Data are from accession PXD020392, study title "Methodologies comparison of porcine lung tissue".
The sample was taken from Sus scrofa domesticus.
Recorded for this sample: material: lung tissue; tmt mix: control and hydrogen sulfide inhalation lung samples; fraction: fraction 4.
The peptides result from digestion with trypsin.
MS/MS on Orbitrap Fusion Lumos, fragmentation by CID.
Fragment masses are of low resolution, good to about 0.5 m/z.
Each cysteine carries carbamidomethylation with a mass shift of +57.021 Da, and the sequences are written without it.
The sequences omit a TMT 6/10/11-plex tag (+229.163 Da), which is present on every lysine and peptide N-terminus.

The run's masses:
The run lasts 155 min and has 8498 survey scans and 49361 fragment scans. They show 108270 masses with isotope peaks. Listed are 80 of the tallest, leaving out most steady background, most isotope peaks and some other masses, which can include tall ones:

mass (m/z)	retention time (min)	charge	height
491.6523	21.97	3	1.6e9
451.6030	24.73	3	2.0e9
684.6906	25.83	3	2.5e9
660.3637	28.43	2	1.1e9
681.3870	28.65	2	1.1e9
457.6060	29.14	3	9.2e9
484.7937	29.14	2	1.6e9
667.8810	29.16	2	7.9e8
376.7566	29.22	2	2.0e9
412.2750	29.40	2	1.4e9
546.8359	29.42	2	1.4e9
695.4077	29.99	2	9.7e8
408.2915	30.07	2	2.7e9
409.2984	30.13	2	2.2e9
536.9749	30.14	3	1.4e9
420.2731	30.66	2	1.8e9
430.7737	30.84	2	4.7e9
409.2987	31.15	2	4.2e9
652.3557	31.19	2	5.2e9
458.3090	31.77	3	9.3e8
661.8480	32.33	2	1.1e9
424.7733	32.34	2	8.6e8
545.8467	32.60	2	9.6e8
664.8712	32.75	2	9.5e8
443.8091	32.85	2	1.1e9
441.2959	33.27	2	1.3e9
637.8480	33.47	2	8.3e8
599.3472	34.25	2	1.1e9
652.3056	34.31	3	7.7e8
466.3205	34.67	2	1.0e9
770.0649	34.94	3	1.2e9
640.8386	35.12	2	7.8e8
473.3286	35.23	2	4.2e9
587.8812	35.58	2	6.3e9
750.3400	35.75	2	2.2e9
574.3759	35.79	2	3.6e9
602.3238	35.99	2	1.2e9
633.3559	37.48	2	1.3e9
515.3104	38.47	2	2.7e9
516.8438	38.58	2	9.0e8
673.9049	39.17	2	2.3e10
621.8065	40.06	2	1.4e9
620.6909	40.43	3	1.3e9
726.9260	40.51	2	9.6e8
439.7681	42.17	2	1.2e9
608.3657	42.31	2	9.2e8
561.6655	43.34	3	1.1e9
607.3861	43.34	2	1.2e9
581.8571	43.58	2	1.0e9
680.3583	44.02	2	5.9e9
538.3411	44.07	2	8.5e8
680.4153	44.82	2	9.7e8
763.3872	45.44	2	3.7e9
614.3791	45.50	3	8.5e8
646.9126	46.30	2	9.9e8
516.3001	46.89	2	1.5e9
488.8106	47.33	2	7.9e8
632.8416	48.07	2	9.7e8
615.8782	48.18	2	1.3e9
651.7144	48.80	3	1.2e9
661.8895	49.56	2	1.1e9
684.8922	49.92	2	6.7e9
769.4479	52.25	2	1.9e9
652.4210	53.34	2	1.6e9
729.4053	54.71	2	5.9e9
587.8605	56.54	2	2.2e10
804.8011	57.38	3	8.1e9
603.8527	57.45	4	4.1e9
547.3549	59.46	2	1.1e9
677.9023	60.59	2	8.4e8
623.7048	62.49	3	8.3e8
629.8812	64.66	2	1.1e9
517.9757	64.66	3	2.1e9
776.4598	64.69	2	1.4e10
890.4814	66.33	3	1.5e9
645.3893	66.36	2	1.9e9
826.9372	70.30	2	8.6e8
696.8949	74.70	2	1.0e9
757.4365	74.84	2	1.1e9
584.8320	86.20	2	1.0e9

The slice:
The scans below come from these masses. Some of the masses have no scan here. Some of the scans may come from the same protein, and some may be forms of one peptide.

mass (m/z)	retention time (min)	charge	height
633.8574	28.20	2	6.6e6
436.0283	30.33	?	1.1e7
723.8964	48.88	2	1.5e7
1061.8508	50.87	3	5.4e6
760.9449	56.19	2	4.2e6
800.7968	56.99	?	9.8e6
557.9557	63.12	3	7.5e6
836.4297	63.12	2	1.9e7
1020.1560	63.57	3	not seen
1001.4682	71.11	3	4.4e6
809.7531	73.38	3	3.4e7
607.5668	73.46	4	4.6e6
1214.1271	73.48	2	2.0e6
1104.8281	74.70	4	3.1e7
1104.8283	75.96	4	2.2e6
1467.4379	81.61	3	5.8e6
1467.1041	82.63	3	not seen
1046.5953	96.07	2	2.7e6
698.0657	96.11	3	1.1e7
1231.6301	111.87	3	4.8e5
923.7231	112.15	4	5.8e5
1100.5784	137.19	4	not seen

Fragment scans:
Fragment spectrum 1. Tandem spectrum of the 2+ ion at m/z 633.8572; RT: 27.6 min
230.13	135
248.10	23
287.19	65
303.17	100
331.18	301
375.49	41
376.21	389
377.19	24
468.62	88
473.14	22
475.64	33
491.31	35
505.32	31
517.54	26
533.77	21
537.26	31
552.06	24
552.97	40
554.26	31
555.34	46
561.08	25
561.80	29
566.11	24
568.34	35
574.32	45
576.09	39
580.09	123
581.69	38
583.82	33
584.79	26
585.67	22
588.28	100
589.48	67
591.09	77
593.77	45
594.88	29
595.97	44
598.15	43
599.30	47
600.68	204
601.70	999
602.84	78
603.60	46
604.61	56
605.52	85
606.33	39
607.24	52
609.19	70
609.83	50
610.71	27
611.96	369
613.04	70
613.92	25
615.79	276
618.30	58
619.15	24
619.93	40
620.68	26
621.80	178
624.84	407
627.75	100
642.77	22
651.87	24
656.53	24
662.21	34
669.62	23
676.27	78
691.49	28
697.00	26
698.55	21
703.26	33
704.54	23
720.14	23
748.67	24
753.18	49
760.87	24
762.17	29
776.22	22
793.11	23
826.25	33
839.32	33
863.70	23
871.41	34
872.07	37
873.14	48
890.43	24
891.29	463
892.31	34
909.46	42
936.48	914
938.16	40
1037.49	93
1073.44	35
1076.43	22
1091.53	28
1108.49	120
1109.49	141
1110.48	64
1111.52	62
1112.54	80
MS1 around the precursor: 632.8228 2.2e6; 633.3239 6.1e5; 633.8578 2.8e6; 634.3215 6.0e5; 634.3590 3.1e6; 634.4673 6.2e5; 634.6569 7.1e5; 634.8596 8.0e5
Matched peaks:
  303.17 a1
  331.18 b1
  376.21 y1
  377.19 y1 M+1
  468.62 y6(2+)
  491.31 y2
  588.28 y3-NH3
  605.52 y3
  606.33 y3 M+1
  624.84 prec-H2O(2+)
  662.21 b4
  676.27 y4
  776.22 b5
  839.32 y5
  891.29 b6
  892.31 b6 M+1
  936.48 y6
Match: TPYANDK - very high, 98%
Source protein: Villin-1 (A0A8D0KA99)

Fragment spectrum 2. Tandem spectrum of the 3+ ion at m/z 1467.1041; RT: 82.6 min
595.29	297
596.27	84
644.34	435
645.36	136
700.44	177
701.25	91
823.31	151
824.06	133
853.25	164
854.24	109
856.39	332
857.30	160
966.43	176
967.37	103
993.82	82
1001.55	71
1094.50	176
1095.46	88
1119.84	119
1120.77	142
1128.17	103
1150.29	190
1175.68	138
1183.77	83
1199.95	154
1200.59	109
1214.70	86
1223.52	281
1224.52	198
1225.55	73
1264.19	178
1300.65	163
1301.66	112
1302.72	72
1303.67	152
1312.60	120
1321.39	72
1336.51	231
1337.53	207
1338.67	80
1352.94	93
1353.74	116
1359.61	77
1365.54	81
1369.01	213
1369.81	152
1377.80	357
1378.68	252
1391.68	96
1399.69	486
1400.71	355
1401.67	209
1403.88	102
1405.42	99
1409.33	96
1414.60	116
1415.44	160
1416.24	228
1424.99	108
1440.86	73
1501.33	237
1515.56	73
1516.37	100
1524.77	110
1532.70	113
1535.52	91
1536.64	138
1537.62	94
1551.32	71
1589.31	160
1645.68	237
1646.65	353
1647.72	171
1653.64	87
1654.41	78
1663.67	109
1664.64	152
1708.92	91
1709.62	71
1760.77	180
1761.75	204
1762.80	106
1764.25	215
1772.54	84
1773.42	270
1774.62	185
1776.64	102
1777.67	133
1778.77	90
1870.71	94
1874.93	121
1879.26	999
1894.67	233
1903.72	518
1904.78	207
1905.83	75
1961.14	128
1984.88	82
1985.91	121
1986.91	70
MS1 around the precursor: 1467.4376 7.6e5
Matched peaks:
  595.29 b3
  596.27 b3 M+1
  644.34 y6
  645.36 y6 M+1
  700.44 y11(2+)
  823.31 y13(2+) or b12-H2O(2+)
  853.25 b5
  854.24 b5 M+1
  856.39 y8
  857.30 y8 M+1
  966.43 b6
  967.37 b6 M+1
  1001.55 y16(2+)
  1094.50 b7
  1095.46 b7 M+1
  1119.84 y18(2+)
  1150.29 b17(2+)
  1183.77 y19(2+)
  1223.52 b8
  1224.52 b8 M+1
  1300.65 y10
  1301.66 y10 M+1
  1312.60 y21(2+)
  1336.51 b9
  1337.53 b9 M+1
  1359.61 y22-H2O(2+)
  1377.80 b21(2+)
  1399.69 y11
  1400.71 y11 M+1
  1532.70 y25(2+)
  1645.68 b12-H2O or y13
  1646.65 b12-NH3
  1647.72 b12-NH3 M+1
  1663.67 b12
  1760.77 y14
  1761.75 y14 M+1
  1772.54 b26(2+)
  1985.91 b30(2+)
Match: LHDEEIQELQAQIQEQHVQIDMDVSKPDLTAALR - very high, 99%
Source protein: Vimentin (VIM, P02543)

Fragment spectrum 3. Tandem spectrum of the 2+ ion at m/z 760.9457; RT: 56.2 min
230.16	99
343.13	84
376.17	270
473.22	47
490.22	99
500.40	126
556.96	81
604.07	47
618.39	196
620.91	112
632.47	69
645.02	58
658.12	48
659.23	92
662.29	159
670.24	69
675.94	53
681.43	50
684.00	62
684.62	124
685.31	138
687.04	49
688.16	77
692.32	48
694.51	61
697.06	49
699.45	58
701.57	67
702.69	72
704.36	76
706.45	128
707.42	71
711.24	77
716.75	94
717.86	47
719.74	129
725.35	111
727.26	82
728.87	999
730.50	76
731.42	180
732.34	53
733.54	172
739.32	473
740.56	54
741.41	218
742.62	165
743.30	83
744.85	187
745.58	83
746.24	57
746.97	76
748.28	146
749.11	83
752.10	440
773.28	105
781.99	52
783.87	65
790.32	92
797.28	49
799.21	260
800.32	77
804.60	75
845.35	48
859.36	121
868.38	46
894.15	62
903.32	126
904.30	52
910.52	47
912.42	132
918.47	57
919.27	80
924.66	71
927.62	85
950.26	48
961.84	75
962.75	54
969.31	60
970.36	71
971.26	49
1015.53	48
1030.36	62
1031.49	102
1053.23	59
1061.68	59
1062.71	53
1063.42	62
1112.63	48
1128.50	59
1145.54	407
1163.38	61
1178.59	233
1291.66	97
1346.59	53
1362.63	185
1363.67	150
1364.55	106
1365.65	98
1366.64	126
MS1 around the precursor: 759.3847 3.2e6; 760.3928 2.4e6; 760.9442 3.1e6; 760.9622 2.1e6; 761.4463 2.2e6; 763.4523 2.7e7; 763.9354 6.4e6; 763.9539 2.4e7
Matched peaks:
  343.13 b1
  376.17 y1
  490.22 b2
  618.39 b3
  662.29 y4
  731.42 b4
  732.34 b4 M+1
  752.10 prec-H2O(2+)
  773.28 y5-NH3
  790.32 y5
  859.36 b5
  903.32 y6
  904.30 y6 M+1
  1031.49 y7
  1128.50 b8-NH3
  1145.54 b8
  1178.59 y8
Match: LFQIQGNDK - very high, 99%
Source protein: Villin-1 (A0A8D0KA99)

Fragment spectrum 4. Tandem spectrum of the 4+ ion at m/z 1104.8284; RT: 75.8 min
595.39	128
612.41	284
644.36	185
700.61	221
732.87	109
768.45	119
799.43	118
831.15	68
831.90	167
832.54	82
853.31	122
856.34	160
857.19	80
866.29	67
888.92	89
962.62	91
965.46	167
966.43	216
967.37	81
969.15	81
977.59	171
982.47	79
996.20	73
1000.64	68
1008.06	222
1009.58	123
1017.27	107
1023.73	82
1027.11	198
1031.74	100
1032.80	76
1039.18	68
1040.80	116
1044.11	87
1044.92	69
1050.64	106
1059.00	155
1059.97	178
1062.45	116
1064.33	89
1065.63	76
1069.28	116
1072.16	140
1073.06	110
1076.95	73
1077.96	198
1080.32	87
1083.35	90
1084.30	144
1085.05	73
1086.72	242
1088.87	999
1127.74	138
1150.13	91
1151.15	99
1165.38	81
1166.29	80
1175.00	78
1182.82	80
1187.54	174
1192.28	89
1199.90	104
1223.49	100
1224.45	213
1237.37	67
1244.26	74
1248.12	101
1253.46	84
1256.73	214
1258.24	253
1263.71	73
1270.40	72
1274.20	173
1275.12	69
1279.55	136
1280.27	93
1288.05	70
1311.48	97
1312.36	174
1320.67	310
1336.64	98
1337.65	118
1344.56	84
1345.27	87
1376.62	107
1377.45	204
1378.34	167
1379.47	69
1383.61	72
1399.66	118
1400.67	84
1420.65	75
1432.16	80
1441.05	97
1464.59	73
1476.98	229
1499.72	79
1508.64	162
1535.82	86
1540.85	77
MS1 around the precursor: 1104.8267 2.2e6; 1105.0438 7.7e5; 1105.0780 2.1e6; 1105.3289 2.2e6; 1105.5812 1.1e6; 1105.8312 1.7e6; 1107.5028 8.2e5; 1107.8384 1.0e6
Matched peaks:
  595.39 b3
  612.41 b8(2+)
  644.36 y6
  732.87 b10(2+)
  768.45 b11(2+)
  832.54 b12(2+)
  853.31 b5
  856.34 y8
  857.19 y8 M+1
  888.92 b13(2+) or y14(2+)
  966.43 b6
  967.37 b6 M+1
  1127.74 y18(2+)
  1150.13 b17(2+)
  1199.90 b18(2+)
  1223.49 b8
  1263.71 b19(2+)
  1320.67 y21(2+) or b20(2+)
  1336.64 b9
  1399.66 y11
  1400.67 y11 M+1
  1464.59 b10
  1499.72 b23-H2O(2+)
  1508.64 b23(2+)
  1535.82 b11
Match: LHDEEIQELQAQIQEQHVQIDM[Oxidation]DVSKPDLTAALR isolated at M+1 - high, 90%
Source protein: Vimentin (VIM, P02543)

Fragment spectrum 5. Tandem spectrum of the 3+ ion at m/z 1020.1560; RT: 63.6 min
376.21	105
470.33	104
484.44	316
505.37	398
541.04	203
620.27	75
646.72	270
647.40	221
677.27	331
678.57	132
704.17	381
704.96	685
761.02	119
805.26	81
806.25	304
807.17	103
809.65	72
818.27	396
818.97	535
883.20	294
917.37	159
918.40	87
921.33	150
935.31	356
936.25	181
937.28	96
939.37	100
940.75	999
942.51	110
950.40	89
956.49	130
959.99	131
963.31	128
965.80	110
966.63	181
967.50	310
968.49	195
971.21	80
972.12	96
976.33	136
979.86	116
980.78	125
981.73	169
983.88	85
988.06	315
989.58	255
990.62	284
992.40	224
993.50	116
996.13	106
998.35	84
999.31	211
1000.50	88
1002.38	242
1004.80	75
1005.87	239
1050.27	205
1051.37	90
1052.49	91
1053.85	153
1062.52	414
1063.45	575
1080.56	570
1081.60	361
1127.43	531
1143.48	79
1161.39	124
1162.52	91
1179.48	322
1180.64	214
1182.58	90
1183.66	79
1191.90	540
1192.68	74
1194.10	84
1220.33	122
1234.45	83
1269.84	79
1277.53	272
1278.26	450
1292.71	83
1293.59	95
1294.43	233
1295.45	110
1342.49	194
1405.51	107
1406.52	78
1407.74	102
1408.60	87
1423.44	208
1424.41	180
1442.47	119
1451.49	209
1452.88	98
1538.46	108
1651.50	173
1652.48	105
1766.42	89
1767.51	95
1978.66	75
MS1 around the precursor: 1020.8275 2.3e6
Matched peaks:
  376.21 y1
  484.44 b6(2+)
  505.37 y2
  541.04 b7(2+)
  620.27 y3
  646.72 b9(2+)
  677.27 y4
  704.17 b10(2+)
  761.02 b11(2+)
  806.25 y5
  807.17 y5 M+1
  818.27 b12(2+)
  917.37 y6-H2O
  918.40 y6-H2O M+1
  935.31 y6
  936.25 y6 M+1
  967.50 b6
  968.49 b6 M+1
  996.13 b15-H2O(2+)
  1004.80 b15(2+)
  1050.27 y7
  1051.37 y7 M+1
  1062.52 b16(2+) or b7-H2O
  1080.56 b7
  1081.60 b7 M+1
  1127.43 b17(2+)
  1161.39 y8-H2O
  1162.52 y8-H2O M+1
  1179.48 y8
  1180.64 y8 M+1
  1182.58 b18-H2O(2+)
  1191.90 b18(2+)
  1277.53 b20(2+) or y9-NH3
  1292.71 b9
  1294.43 y9
  1295.45 y9 M+1
  1342.49 b21(2+)
  1405.51 y10-H2O
  1407.74 b10
  1408.60 b10 M+1
  1423.44 y10
  1424.41 y10 M+1
  1538.46 y11
  1651.50 y12
  1652.48 y12 M+1
  1978.66 y15
Match: IRPEIEIPDDLDEDEDEEGDEK - very high, 99%
Source protein: Focadhesin (FOCAD, A0A8D1HEG3)

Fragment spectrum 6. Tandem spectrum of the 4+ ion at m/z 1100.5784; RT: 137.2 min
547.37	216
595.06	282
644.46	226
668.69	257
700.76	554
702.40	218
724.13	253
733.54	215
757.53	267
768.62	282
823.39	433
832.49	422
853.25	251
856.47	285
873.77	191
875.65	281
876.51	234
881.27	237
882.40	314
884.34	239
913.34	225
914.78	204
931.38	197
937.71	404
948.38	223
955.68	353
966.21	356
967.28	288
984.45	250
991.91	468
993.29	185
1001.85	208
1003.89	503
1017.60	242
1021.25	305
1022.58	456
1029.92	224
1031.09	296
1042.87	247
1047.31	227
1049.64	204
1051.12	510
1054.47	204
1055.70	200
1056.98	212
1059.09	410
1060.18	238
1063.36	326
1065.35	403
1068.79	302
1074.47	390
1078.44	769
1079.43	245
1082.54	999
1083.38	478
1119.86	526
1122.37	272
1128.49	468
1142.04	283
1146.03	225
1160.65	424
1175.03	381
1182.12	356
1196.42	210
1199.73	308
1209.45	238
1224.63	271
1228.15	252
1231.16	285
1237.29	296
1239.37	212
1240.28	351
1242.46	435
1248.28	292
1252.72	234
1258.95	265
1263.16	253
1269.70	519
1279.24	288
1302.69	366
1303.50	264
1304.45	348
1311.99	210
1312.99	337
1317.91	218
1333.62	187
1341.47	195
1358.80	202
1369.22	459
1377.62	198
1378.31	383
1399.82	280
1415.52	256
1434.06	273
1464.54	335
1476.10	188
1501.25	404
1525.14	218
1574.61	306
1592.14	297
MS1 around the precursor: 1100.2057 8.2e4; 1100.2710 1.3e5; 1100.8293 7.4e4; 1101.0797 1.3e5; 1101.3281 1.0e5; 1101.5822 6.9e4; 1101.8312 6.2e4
The same neutral mass as scan 2, at another charge, but 55 min later. Recurring here: that scan's b5, b21(2+), y6, y8, y11 and y18(2+).
Matched peaks:
  644.46 y6
  768.62 b11(2+)
  832.49 b12(2+) or y20(3+)
  853.25 b5
  856.47 y8
  937.71 y15(2+)
  955.68 y23(3+)
  1017.60 b15(2+)
  1051.12 y17(2+)
  1119.86 y18(2+)
  1182.12 b26(3+)
  1199.73 b18(2+)
  1248.28 y20(2+)
  1377.62 b21(2+)
  1399.82 y11
Match: LHDEEIQELQAQIQEQHVQIDMDVSKPDLTAALR - very high, 99%
Source protein: Vimentin (VIM, P02543)

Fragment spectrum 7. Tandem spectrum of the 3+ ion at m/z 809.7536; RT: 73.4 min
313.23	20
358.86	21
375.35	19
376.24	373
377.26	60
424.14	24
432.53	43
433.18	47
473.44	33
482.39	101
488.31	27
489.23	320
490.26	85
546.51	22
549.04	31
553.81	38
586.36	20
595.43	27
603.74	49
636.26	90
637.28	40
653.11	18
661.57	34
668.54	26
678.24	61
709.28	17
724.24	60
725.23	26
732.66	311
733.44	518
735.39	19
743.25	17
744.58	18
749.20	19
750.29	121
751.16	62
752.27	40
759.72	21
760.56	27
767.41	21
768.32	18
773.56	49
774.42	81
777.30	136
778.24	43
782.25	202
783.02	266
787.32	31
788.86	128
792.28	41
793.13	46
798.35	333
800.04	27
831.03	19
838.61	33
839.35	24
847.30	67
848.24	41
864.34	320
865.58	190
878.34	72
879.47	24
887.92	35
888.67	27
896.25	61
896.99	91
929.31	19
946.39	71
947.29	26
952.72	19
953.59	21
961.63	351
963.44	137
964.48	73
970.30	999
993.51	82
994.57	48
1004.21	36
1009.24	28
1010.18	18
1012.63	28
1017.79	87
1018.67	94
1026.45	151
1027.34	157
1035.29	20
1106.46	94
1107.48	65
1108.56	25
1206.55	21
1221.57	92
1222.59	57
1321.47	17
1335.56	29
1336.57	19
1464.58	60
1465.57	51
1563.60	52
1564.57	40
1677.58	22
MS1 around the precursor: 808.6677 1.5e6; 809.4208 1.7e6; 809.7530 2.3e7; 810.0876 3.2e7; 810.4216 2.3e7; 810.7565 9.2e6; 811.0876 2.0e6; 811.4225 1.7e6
Matched peaks:
  376.24 y1
  377.26 y1 M+1
  482.39 y6(2+)
  489.23 y2
  490.26 y2 M+1
  553.81 b8(2+)
  603.74 y8(2+)
  636.26 y3
  637.28 y3 M+1
  678.24 b4
  732.66 b11(2+)
  750.29 y4
  751.16 y4 M+1
  777.30 b5
  778.24 b5 M+1
  782.25 b12(2+)
  839.35 b13(2+)
  847.30 y5-NH3
  848.24 y5-NH3 M+1
  864.34 y5
  878.34 b6
  879.47 b6 M+1
  946.39 y6-NH3
  947.29 y6-NH3 M+1
  963.44 y6
  964.48 y6 M+1
  970.30 b15(2+)
  993.51 b7
  994.57 b7 M+1
  1017.79 b16-H2O(2+) or b16-NH3(2+)
  1026.45 b16(2+)
  1106.46 b8
  1107.48 b8 M+1
  1206.55 y8
  1221.57 b9
  1222.59 b9 M+1
  1321.47 y9
  1335.56 b10
  1336.57 b10 M+1
  1464.58 b11
  1465.57 b11 M+1
  1563.60 b12
  1564.57 b12 M+1
Match: TFAEVTDLDNEVNNM[Oxidation]LK - very high, 99%
Source protein: Laminin subunit gamma-1 (LAMC1, A0A8D0REQ7)

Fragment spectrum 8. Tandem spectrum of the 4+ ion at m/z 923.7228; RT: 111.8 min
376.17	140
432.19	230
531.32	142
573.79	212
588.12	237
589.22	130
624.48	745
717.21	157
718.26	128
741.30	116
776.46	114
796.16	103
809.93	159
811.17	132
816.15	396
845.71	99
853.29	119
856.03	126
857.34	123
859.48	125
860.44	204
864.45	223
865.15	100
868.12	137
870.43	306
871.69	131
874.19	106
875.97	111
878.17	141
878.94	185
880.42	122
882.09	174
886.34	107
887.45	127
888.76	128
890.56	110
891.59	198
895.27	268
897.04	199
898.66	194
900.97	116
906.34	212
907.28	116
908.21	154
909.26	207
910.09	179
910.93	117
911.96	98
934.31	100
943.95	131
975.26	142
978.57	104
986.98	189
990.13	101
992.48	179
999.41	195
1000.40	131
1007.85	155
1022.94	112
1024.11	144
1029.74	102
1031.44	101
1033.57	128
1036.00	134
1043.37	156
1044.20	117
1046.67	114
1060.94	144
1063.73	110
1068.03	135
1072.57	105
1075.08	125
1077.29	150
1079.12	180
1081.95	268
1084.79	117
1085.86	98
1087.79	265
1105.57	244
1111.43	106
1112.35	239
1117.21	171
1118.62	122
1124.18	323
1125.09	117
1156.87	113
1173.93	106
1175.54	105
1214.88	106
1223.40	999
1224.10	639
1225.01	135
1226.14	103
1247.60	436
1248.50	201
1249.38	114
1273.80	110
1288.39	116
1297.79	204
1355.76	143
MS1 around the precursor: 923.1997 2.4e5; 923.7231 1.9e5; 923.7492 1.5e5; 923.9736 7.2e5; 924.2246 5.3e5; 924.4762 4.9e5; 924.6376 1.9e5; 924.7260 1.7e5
Matched peaks:
  432.19 y3
  531.32 y4 or b3
  624.48 b9(2+)
  717.21 y6
  741.30 b5
  870.43 b6
  999.41 b7
  1000.40 b7 M+1
  1124.18 y20(2+)
  1224.10 b20(2+)
  1247.60 b9
  1248.50 b9 M+1
  1273.80 y23(2+)
  1288.39 b21(2+)
Match: AETPIEEFTPTPAFPALQYLESVDVEGVAWR - high, 90%
Source protein: SH3 and multiple ankyrin repeat domains protein 3 (A0A8D1INV5)

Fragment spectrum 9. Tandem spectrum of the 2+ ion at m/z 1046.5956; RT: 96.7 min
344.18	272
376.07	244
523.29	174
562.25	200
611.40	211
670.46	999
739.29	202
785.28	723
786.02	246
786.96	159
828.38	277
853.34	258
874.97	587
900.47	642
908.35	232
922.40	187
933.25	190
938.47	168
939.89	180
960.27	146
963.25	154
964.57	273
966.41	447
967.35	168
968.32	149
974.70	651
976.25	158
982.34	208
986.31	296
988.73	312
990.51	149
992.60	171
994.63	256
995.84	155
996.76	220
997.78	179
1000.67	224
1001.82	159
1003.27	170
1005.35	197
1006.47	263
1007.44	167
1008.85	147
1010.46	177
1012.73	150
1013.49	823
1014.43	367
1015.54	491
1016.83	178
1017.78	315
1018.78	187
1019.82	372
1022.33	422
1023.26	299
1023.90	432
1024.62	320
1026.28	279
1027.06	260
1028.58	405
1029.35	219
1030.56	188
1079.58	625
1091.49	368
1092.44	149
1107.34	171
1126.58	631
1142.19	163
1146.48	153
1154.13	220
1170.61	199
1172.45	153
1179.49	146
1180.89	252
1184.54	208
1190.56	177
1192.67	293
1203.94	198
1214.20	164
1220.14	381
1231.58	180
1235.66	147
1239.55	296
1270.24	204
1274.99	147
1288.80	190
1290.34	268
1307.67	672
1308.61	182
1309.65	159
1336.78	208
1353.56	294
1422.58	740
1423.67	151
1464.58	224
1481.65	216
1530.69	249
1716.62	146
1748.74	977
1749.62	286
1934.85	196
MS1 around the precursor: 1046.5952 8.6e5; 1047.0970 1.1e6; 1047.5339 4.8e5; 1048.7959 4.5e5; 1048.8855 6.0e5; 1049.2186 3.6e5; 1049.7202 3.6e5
Matched peaks:
  344.18 b1
  376.07 y1
  523.29 y2
  611.40 b4
  670.46 y3
  739.29 b5
  785.28 y4
  853.34 b6
  874.97 y13(2+)
  900.47 y5
  966.41 b7
  967.35 b7 M+1
  1013.49 y6
  1014.43 y6 M+1
  1079.58 b8
  1126.58 y7
  1192.67 b9
  1239.55 y8
  1307.67 b10
  1308.61 b10 M+1
  1353.56 y9
  1422.58 b11
  1423.67 b11 M+1
  1481.65 y10
  1748.74 y13
  1749.62 y13 M+1
Match: NPGLQNLLLDDFFK - very high, 99%
Source protein: 6-phosphogluconate dehydrogenase, decarboxylating (PGD, P14332)

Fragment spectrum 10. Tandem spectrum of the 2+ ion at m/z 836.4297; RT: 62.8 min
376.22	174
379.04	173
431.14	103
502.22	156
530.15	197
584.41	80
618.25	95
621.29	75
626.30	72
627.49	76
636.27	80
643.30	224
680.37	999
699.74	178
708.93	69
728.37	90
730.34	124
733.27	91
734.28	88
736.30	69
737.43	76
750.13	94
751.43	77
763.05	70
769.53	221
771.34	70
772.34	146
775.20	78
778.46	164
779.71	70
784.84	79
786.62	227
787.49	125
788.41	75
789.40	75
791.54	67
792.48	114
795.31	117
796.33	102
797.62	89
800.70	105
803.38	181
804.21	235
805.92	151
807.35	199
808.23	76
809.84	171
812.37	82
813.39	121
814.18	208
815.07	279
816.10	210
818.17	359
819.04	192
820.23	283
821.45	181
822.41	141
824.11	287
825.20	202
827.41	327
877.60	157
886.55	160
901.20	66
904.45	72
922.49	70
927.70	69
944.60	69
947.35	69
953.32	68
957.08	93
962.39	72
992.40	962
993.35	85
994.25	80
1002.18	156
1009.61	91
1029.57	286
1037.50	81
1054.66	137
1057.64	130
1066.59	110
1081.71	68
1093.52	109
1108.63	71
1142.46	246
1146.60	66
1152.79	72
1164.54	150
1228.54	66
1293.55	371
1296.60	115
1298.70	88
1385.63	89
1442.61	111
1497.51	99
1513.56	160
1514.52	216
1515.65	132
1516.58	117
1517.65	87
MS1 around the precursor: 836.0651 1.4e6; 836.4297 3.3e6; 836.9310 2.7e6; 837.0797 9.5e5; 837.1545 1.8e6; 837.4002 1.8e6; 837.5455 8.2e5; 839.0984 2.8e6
Matched peaks:
  379.04 y3
  431.14 b3
  502.22 a4
  530.15 b4
  621.29 y11(2+)
  626.30 b5-NH3
  643.30 b5
  680.37 y6
  730.34 b6
  795.31 y7
  827.41 prec-H2O(2+)
  992.40 b8
  993.35 b8 M+1
  1093.52 b9
  1142.46 y10
  1146.60 b10-H2O
  1164.54 b10
  1293.55 b11
  1298.70 y12
  1385.63 y13
Match: GSGVLSFDTAEGFR - very high, 99%
Source protein: 2'-5' oligoadenylate synthase (A0A8D1ESF6)

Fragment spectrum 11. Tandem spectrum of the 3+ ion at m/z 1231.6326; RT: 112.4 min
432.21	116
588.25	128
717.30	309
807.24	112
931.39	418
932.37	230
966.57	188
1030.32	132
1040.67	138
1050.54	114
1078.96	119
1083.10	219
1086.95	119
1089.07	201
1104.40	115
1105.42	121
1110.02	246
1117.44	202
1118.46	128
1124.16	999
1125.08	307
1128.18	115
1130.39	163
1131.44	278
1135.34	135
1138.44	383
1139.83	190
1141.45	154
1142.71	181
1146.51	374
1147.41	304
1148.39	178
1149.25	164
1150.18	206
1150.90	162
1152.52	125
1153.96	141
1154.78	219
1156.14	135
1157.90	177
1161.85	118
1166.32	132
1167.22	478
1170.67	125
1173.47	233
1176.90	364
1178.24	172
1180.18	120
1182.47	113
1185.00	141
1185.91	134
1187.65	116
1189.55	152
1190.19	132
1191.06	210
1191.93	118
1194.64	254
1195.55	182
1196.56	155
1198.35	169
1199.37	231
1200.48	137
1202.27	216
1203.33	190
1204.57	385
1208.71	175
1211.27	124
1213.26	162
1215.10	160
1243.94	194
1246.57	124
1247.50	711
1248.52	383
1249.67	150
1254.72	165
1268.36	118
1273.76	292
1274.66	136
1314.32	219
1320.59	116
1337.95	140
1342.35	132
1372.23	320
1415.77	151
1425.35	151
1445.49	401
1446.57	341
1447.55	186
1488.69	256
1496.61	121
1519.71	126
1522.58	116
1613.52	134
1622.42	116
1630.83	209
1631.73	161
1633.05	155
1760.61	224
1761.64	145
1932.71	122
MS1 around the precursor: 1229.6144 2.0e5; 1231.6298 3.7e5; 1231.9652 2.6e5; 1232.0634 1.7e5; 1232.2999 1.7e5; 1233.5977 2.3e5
Matched peaks:
  432.21 y3
  588.25 y5
  717.30 y6
  931.39 y8
  932.37 y8 M+1
  966.57 y17(2+)
  1030.32 y9
  1117.44 y10
  1118.46 y10 M+1
  1124.16 y20(2+)
  1146.51 b8
  1147.41 b8 M+1
  1167.22 b19(2+)
  1246.57 y11
  1247.50 b9
  1248.52 b9 M+1
  1273.76 y23(2+)
  1372.23 b23-H2O(2+)
  1488.69 b25(2+)
  1522.58 y13
  1630.83 b28(2+)
Match: AETPIEEFTPTPAFPALQYLESVDVEGVAWR isolated at M+1 - high, 90%
Source protein: SH3 and multiple ankyrin repeat domains protein 3 (A0A8D1INV5)

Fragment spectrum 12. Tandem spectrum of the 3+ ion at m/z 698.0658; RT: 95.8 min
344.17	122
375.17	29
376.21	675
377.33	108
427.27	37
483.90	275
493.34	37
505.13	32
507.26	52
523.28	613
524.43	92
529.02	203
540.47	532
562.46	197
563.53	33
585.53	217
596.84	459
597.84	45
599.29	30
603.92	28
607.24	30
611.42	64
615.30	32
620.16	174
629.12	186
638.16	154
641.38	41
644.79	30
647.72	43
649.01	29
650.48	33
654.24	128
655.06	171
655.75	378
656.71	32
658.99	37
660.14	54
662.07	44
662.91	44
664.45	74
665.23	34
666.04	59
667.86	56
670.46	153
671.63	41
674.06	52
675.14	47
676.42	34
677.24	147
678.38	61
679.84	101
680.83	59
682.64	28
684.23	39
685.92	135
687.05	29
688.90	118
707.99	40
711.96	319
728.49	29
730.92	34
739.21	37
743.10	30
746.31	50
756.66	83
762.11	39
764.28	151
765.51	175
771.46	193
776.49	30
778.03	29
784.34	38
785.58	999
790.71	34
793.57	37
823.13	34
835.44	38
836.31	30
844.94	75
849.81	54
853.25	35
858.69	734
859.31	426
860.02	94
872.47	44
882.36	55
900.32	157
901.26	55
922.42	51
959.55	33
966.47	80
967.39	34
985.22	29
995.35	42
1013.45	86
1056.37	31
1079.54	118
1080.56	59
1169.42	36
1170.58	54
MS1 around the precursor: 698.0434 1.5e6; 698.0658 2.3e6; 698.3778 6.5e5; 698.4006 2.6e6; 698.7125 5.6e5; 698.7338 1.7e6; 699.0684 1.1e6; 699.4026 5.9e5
Same neutral mass as scan 9, in a different charge state. The peaks in common include scan 9's b1, b7, b8, y1, y2, y3, y5 and y6.
Matched peaks:
  344.17 b1
  376.21 y1
  377.33 y1 M+1
  483.90 b7(2+)
  523.28 y2
  524.43 y2 M+1
  540.47 b8(2+)
  596.84 b9(2+)
  620.16 y8(2+)
  654.24 b10(2+)
  670.46 y3
  671.63 y3 M+1
  677.24 y9(2+)
  711.96 b11(2+)
  785.58 b12(2+) or y4
  858.69 b13(2+)
  900.32 y5
  901.26 y5 M+1
  966.47 b7
  967.39 b7 M+1
  1013.45 y6
  1079.54 b8
  1080.56 b8 M+1
Match: NPGLQNLLLDDFFK - very high, 99%
Source protein: 6-phosphogluconate dehydrogenase, decarboxylating (PGD, P14332)

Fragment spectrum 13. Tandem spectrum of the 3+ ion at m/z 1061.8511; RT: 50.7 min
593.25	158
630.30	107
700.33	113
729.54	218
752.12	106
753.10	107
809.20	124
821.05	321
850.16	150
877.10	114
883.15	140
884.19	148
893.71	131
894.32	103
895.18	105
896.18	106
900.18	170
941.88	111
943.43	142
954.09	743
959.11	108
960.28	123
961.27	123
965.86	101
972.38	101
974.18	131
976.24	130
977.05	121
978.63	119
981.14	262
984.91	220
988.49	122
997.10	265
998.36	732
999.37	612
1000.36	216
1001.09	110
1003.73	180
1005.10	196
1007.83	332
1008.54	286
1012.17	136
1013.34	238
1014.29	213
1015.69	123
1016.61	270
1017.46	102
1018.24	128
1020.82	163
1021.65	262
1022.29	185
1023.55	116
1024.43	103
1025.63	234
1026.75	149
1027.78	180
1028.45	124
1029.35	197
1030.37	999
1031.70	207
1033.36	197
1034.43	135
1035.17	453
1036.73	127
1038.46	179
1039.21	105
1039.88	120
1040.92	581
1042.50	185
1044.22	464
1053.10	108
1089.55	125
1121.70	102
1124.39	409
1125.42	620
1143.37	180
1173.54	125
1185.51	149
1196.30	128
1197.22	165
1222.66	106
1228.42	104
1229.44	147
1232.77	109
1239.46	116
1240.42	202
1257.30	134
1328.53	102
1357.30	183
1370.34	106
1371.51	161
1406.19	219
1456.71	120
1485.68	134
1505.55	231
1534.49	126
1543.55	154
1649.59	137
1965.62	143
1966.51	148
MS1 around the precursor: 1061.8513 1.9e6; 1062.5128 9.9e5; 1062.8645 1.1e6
Matched peaks:
  630.30 y6
  821.05 y18(2+)
  1185.51 b8
  1456.71 y16
  1485.68 b12
  1543.55 y17
Match: EEPQCAQLAAASGPSP[Oxidation]GAGMDGPGASAVVVR isolated at M+1 - very low, 25%; alternatively EEPQCAQLAAASGPSPGAGM[Oxidation]DGPGASAVVVR isolated at M+1 - very low, 20%; alternatively EEPQCAQLAAASGPSPGAGMDGP[Oxidation]GASAVVVR isolated at M+1 - very low, 15%; alternatively none of these - low, 40%
Source protein: SH3 and multiple ankyrin repeat domains protein 3 (A0A8D1INV5), if the peptide is right

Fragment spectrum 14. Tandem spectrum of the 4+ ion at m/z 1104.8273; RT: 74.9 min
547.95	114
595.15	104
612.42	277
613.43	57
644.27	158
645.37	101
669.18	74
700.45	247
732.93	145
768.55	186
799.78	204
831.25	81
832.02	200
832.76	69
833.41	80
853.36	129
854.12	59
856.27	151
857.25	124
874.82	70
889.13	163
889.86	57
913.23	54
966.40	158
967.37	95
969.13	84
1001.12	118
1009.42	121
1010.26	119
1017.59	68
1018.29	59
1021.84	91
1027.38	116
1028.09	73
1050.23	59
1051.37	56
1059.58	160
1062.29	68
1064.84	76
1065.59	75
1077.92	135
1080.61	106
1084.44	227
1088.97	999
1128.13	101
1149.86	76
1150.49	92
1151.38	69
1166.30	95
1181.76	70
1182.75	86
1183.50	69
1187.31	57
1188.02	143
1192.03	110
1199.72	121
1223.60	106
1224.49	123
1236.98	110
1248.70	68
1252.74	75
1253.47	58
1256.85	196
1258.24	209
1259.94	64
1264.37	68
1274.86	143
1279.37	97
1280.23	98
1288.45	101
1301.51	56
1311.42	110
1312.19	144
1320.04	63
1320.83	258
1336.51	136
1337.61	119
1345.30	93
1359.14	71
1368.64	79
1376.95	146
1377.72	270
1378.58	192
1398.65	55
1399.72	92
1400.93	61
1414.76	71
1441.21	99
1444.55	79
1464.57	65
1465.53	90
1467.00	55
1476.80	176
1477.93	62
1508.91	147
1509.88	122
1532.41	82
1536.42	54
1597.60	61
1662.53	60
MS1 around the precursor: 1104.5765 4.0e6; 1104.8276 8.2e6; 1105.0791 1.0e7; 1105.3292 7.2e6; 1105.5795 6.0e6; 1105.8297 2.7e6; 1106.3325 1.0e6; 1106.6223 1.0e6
Matched peaks:
  547.95 b7(2+)
  595.15 b3
  612.42 b8(2+)
  644.27 y6
  700.45 y11(2+) or y17-H2O(3+)
  732.93 b10(2+)
  768.55 b11(2+)
  853.36 b5
  856.27 y8
  889.13 b13(2+) or y14(2+)
  966.40 b6
  967.37 b6 M+1
  1009.42 y16(2+)
  1017.59 b15(2+)
  1027.38 y25(3+)
  1149.86 b17(2+)
  1192.03 y19(2+)
  1199.72 b18(2+)
  1223.60 b8
  1336.51 b9
  1337.61 b9 M+1
  1376.95 y22(2+) or b32(3+)
  1377.72 b21(2+)
  1399.72 y11
  1464.57 b10
  1508.91 b23(2+)
Match: LHDEEIQELQAQIQEQHVQIDM[Oxidation]DVSKPDLTAALR isolated at M+1 - low, 60%; alternatively LHDEEIQELQAQIQEQHVQ[Deamidated]IDM[Oxidation]DVSKPDLTAALR - very low, 10%; alternatively none of these - very low, 30%
Source protein: Vimentin (VIM, P02543), if the peptide is right

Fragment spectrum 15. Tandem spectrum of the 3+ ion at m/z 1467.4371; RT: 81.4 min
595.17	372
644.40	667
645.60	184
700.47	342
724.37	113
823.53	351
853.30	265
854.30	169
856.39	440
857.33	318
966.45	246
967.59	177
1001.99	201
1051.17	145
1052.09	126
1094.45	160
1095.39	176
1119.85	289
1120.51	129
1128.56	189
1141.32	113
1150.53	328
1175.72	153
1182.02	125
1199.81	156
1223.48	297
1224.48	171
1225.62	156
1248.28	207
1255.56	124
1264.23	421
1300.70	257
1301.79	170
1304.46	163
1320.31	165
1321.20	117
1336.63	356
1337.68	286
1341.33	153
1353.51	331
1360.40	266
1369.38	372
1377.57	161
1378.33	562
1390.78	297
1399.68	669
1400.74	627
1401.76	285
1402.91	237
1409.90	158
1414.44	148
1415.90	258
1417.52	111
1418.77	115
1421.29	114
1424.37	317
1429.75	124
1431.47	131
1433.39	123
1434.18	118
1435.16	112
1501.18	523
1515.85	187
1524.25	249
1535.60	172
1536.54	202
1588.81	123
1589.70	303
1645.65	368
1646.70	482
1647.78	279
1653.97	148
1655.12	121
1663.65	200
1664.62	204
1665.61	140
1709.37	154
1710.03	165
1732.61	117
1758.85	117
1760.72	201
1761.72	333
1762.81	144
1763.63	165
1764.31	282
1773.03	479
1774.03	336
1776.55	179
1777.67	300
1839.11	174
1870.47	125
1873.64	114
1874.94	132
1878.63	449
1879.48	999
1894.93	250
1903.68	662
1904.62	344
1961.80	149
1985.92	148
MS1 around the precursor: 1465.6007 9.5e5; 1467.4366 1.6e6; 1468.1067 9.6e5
Matched peaks:
  595.17 b3
  644.40 y6
  700.47 y11(2+)
  724.37 b4
  853.30 b5
  854.30 b5 M+1
  856.39 y8
  966.45 b6
  967.59 b6 M+1
  1051.17 y17(2+)
  1094.45 b7
  1119.85 y18(2+)
  1150.53 b17(2+)
  1223.48 b8
  1224.48 b8 M+1
  1248.28 y20(2+)
  1264.23 b19(2+)
  1300.70 y10
  1301.79 y10 M+1
  1336.63 b9
  1337.68 b9 M+1
  1353.51 y33(3+)
  1369.38 y22(2+)
  1378.33 b21(2+)
  1399.68 y11
  1400.74 y11 M+1
  1433.39 y23(2+)
  1501.18 b23(2+)
  1535.60 b11
  1536.54 b11 M+1
  1589.70 y26(2+)
  1645.65 y13
  1646.70 b12-NH3
  1647.78 b12-NH3 M+1
  1653.97 y27(2+)
  1663.65 b12
  1664.62 b12 M+1
  1758.85 b13-H2O
  1760.72 y14
  1773.03 b26(2+)
  1839.11 y30(2+)
  1878.63 b28(2+)
  1903.68 y31(2+)
  1985.92 b30(2+)
Match: LHDEEIQELQAQIQ[Deamidated]EQHVQIDMDVSKPDLTAALR - very low, 25%; alternatively LHDEEIQELQAQIQEQHVQIDMDVSKPDLTAALR isolated at M+1 - very low, 20%; alternatively LHDEEIQELQAQIQEQ[Deamidated]HVQIDMDVSKPDLTAALR - very low, 15%; alternatively LHDEEIQELQAQ[Deamidated]IQEQHVQIDMDVSKPDLTAALR - very low, 15%; alternatively none of these - very low, 25%
Source protein: Vimentin (VIM, P02543), if the peptide is right

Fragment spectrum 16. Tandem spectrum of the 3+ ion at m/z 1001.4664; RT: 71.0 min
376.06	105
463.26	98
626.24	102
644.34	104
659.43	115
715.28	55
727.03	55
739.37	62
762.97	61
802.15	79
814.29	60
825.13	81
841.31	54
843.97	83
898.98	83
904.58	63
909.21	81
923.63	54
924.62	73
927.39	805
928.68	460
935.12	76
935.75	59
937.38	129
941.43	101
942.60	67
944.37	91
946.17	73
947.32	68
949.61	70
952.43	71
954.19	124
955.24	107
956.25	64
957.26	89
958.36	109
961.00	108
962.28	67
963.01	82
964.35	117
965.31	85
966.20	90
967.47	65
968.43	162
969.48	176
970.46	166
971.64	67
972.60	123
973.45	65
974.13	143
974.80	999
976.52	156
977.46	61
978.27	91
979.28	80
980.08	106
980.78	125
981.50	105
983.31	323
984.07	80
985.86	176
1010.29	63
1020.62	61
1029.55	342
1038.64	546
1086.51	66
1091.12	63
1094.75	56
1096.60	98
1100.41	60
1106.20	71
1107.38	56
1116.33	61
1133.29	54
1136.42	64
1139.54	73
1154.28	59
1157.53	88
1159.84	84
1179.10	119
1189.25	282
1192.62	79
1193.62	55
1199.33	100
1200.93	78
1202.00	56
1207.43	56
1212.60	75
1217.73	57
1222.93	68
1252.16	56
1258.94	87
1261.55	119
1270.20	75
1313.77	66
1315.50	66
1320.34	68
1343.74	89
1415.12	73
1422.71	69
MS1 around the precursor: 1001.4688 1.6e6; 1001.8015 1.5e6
Matched peaks:
  376.06 y1
  463.26 y2
  626.24 y3
  762.97 y11(2+)
  814.29 b5
  927.39 b6
  937.38 b14(2+)
  1029.55 y15-H2O(2+)
  1038.64 y15(2+)
  1189.25 b18(2+)
  1217.73 y8
  1261.55 b19-H2O(2+)
Match: EDGPWIPYQYYSGSCENTYSK - very high, 99%
Source protein: Laminin subunit gamma-1 (LAMC1, A0A8D0REQ7)

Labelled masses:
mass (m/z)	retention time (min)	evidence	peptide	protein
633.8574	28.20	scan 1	TPYANDK	Villin-1 (A0A8D0KA99)
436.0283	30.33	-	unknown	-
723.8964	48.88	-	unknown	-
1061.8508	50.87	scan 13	EEPQCAQLAAASGPSP[Oxidation]GAGMDGPGASAVVVR isolated at M+1 (only a guess)	SH3 and multiple ankyrin repeat domains protein 3 (A0A8D1INV5), if the peptide is right
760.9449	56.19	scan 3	LFQIQGNDK	Villin-1 (A0A8D0KA99)
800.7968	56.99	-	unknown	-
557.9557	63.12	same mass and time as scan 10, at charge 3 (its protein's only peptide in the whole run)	GSGVLSFDTAEGFR	2'-5' oligoadenylate synthase (A0A8D1ESF6) (rests on one peptide)
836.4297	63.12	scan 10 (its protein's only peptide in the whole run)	GSGVLSFDTAEGFR	2'-5' oligoadenylate synthase (A0A8D1ESF6) (rests on one peptide)
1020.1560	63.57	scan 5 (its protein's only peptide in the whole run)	IRPEIEIPDDLDEDEDEEGDEK	FOCAD (rests on one peptide)
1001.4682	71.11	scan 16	EDGPWIPYQYYSGSCENTYSK	LAMC1
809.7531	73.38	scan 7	TFAEVTDLDNEVNNM[Oxidation]LK	LAMC1
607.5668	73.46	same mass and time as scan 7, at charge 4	TFAEVTDLDNEVNNM[Oxidation]LK	LAMC1
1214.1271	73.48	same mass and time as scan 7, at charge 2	TFAEVTDLDNEVNNM[Oxidation]LK	LAMC1
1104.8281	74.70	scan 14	LHDEEIQELQAQIQEQHVQIDM[Oxidation]DVSKPDLTAALR isolated at M+1 (uncertain)	VIM, if the peptide is right
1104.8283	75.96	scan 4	LHDEEIQELQAQIQEQHVQIDM[Oxidation]DVSKPDLTAALR isolated at M+1	VIM
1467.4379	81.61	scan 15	LHDEEIQELQAQIQ[Deamidated]EQHVQIDMDVSKPDLTAALR (only a guess)	VIM, if the peptide is right
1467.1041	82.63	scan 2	LHDEEIQELQAQIQEQHVQIDMDVSKPDLTAALR	VIM
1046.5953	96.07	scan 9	NPGLQNLLLDDFFK	PGD
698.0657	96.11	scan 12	NPGLQNLLLDDFFK	PGD
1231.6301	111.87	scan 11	AETPIEEFTPTPAFPALQYLESVDVEGVAWR isolated at M+1	SH3 and multiple ankyrin repeat domains protein 3 (A0A8D1INV5)
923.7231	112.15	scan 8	AETPIEEFTPTPAFPALQYLESVDVEGVAWR	SH3 and multiple ankyrin repeat domains protein 3 (A0A8D1INV5)
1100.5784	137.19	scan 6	LHDEEIQELQAQIQEQHVQIDMDVSKPDLTAALR	VIM

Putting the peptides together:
- Scans 1 and 3: 2 peptides of Villin-1 (A0A8D0KA99). These scans cover residues 514-522 and 599-605 of its 816 residues.
- Scans 7 and 16: 2 peptides of Laminin subunit gamma-1 (LAMC1, A0A8D0REQ7). These scans cover residues 167-187 and 1449-1465 of its 1608 residues.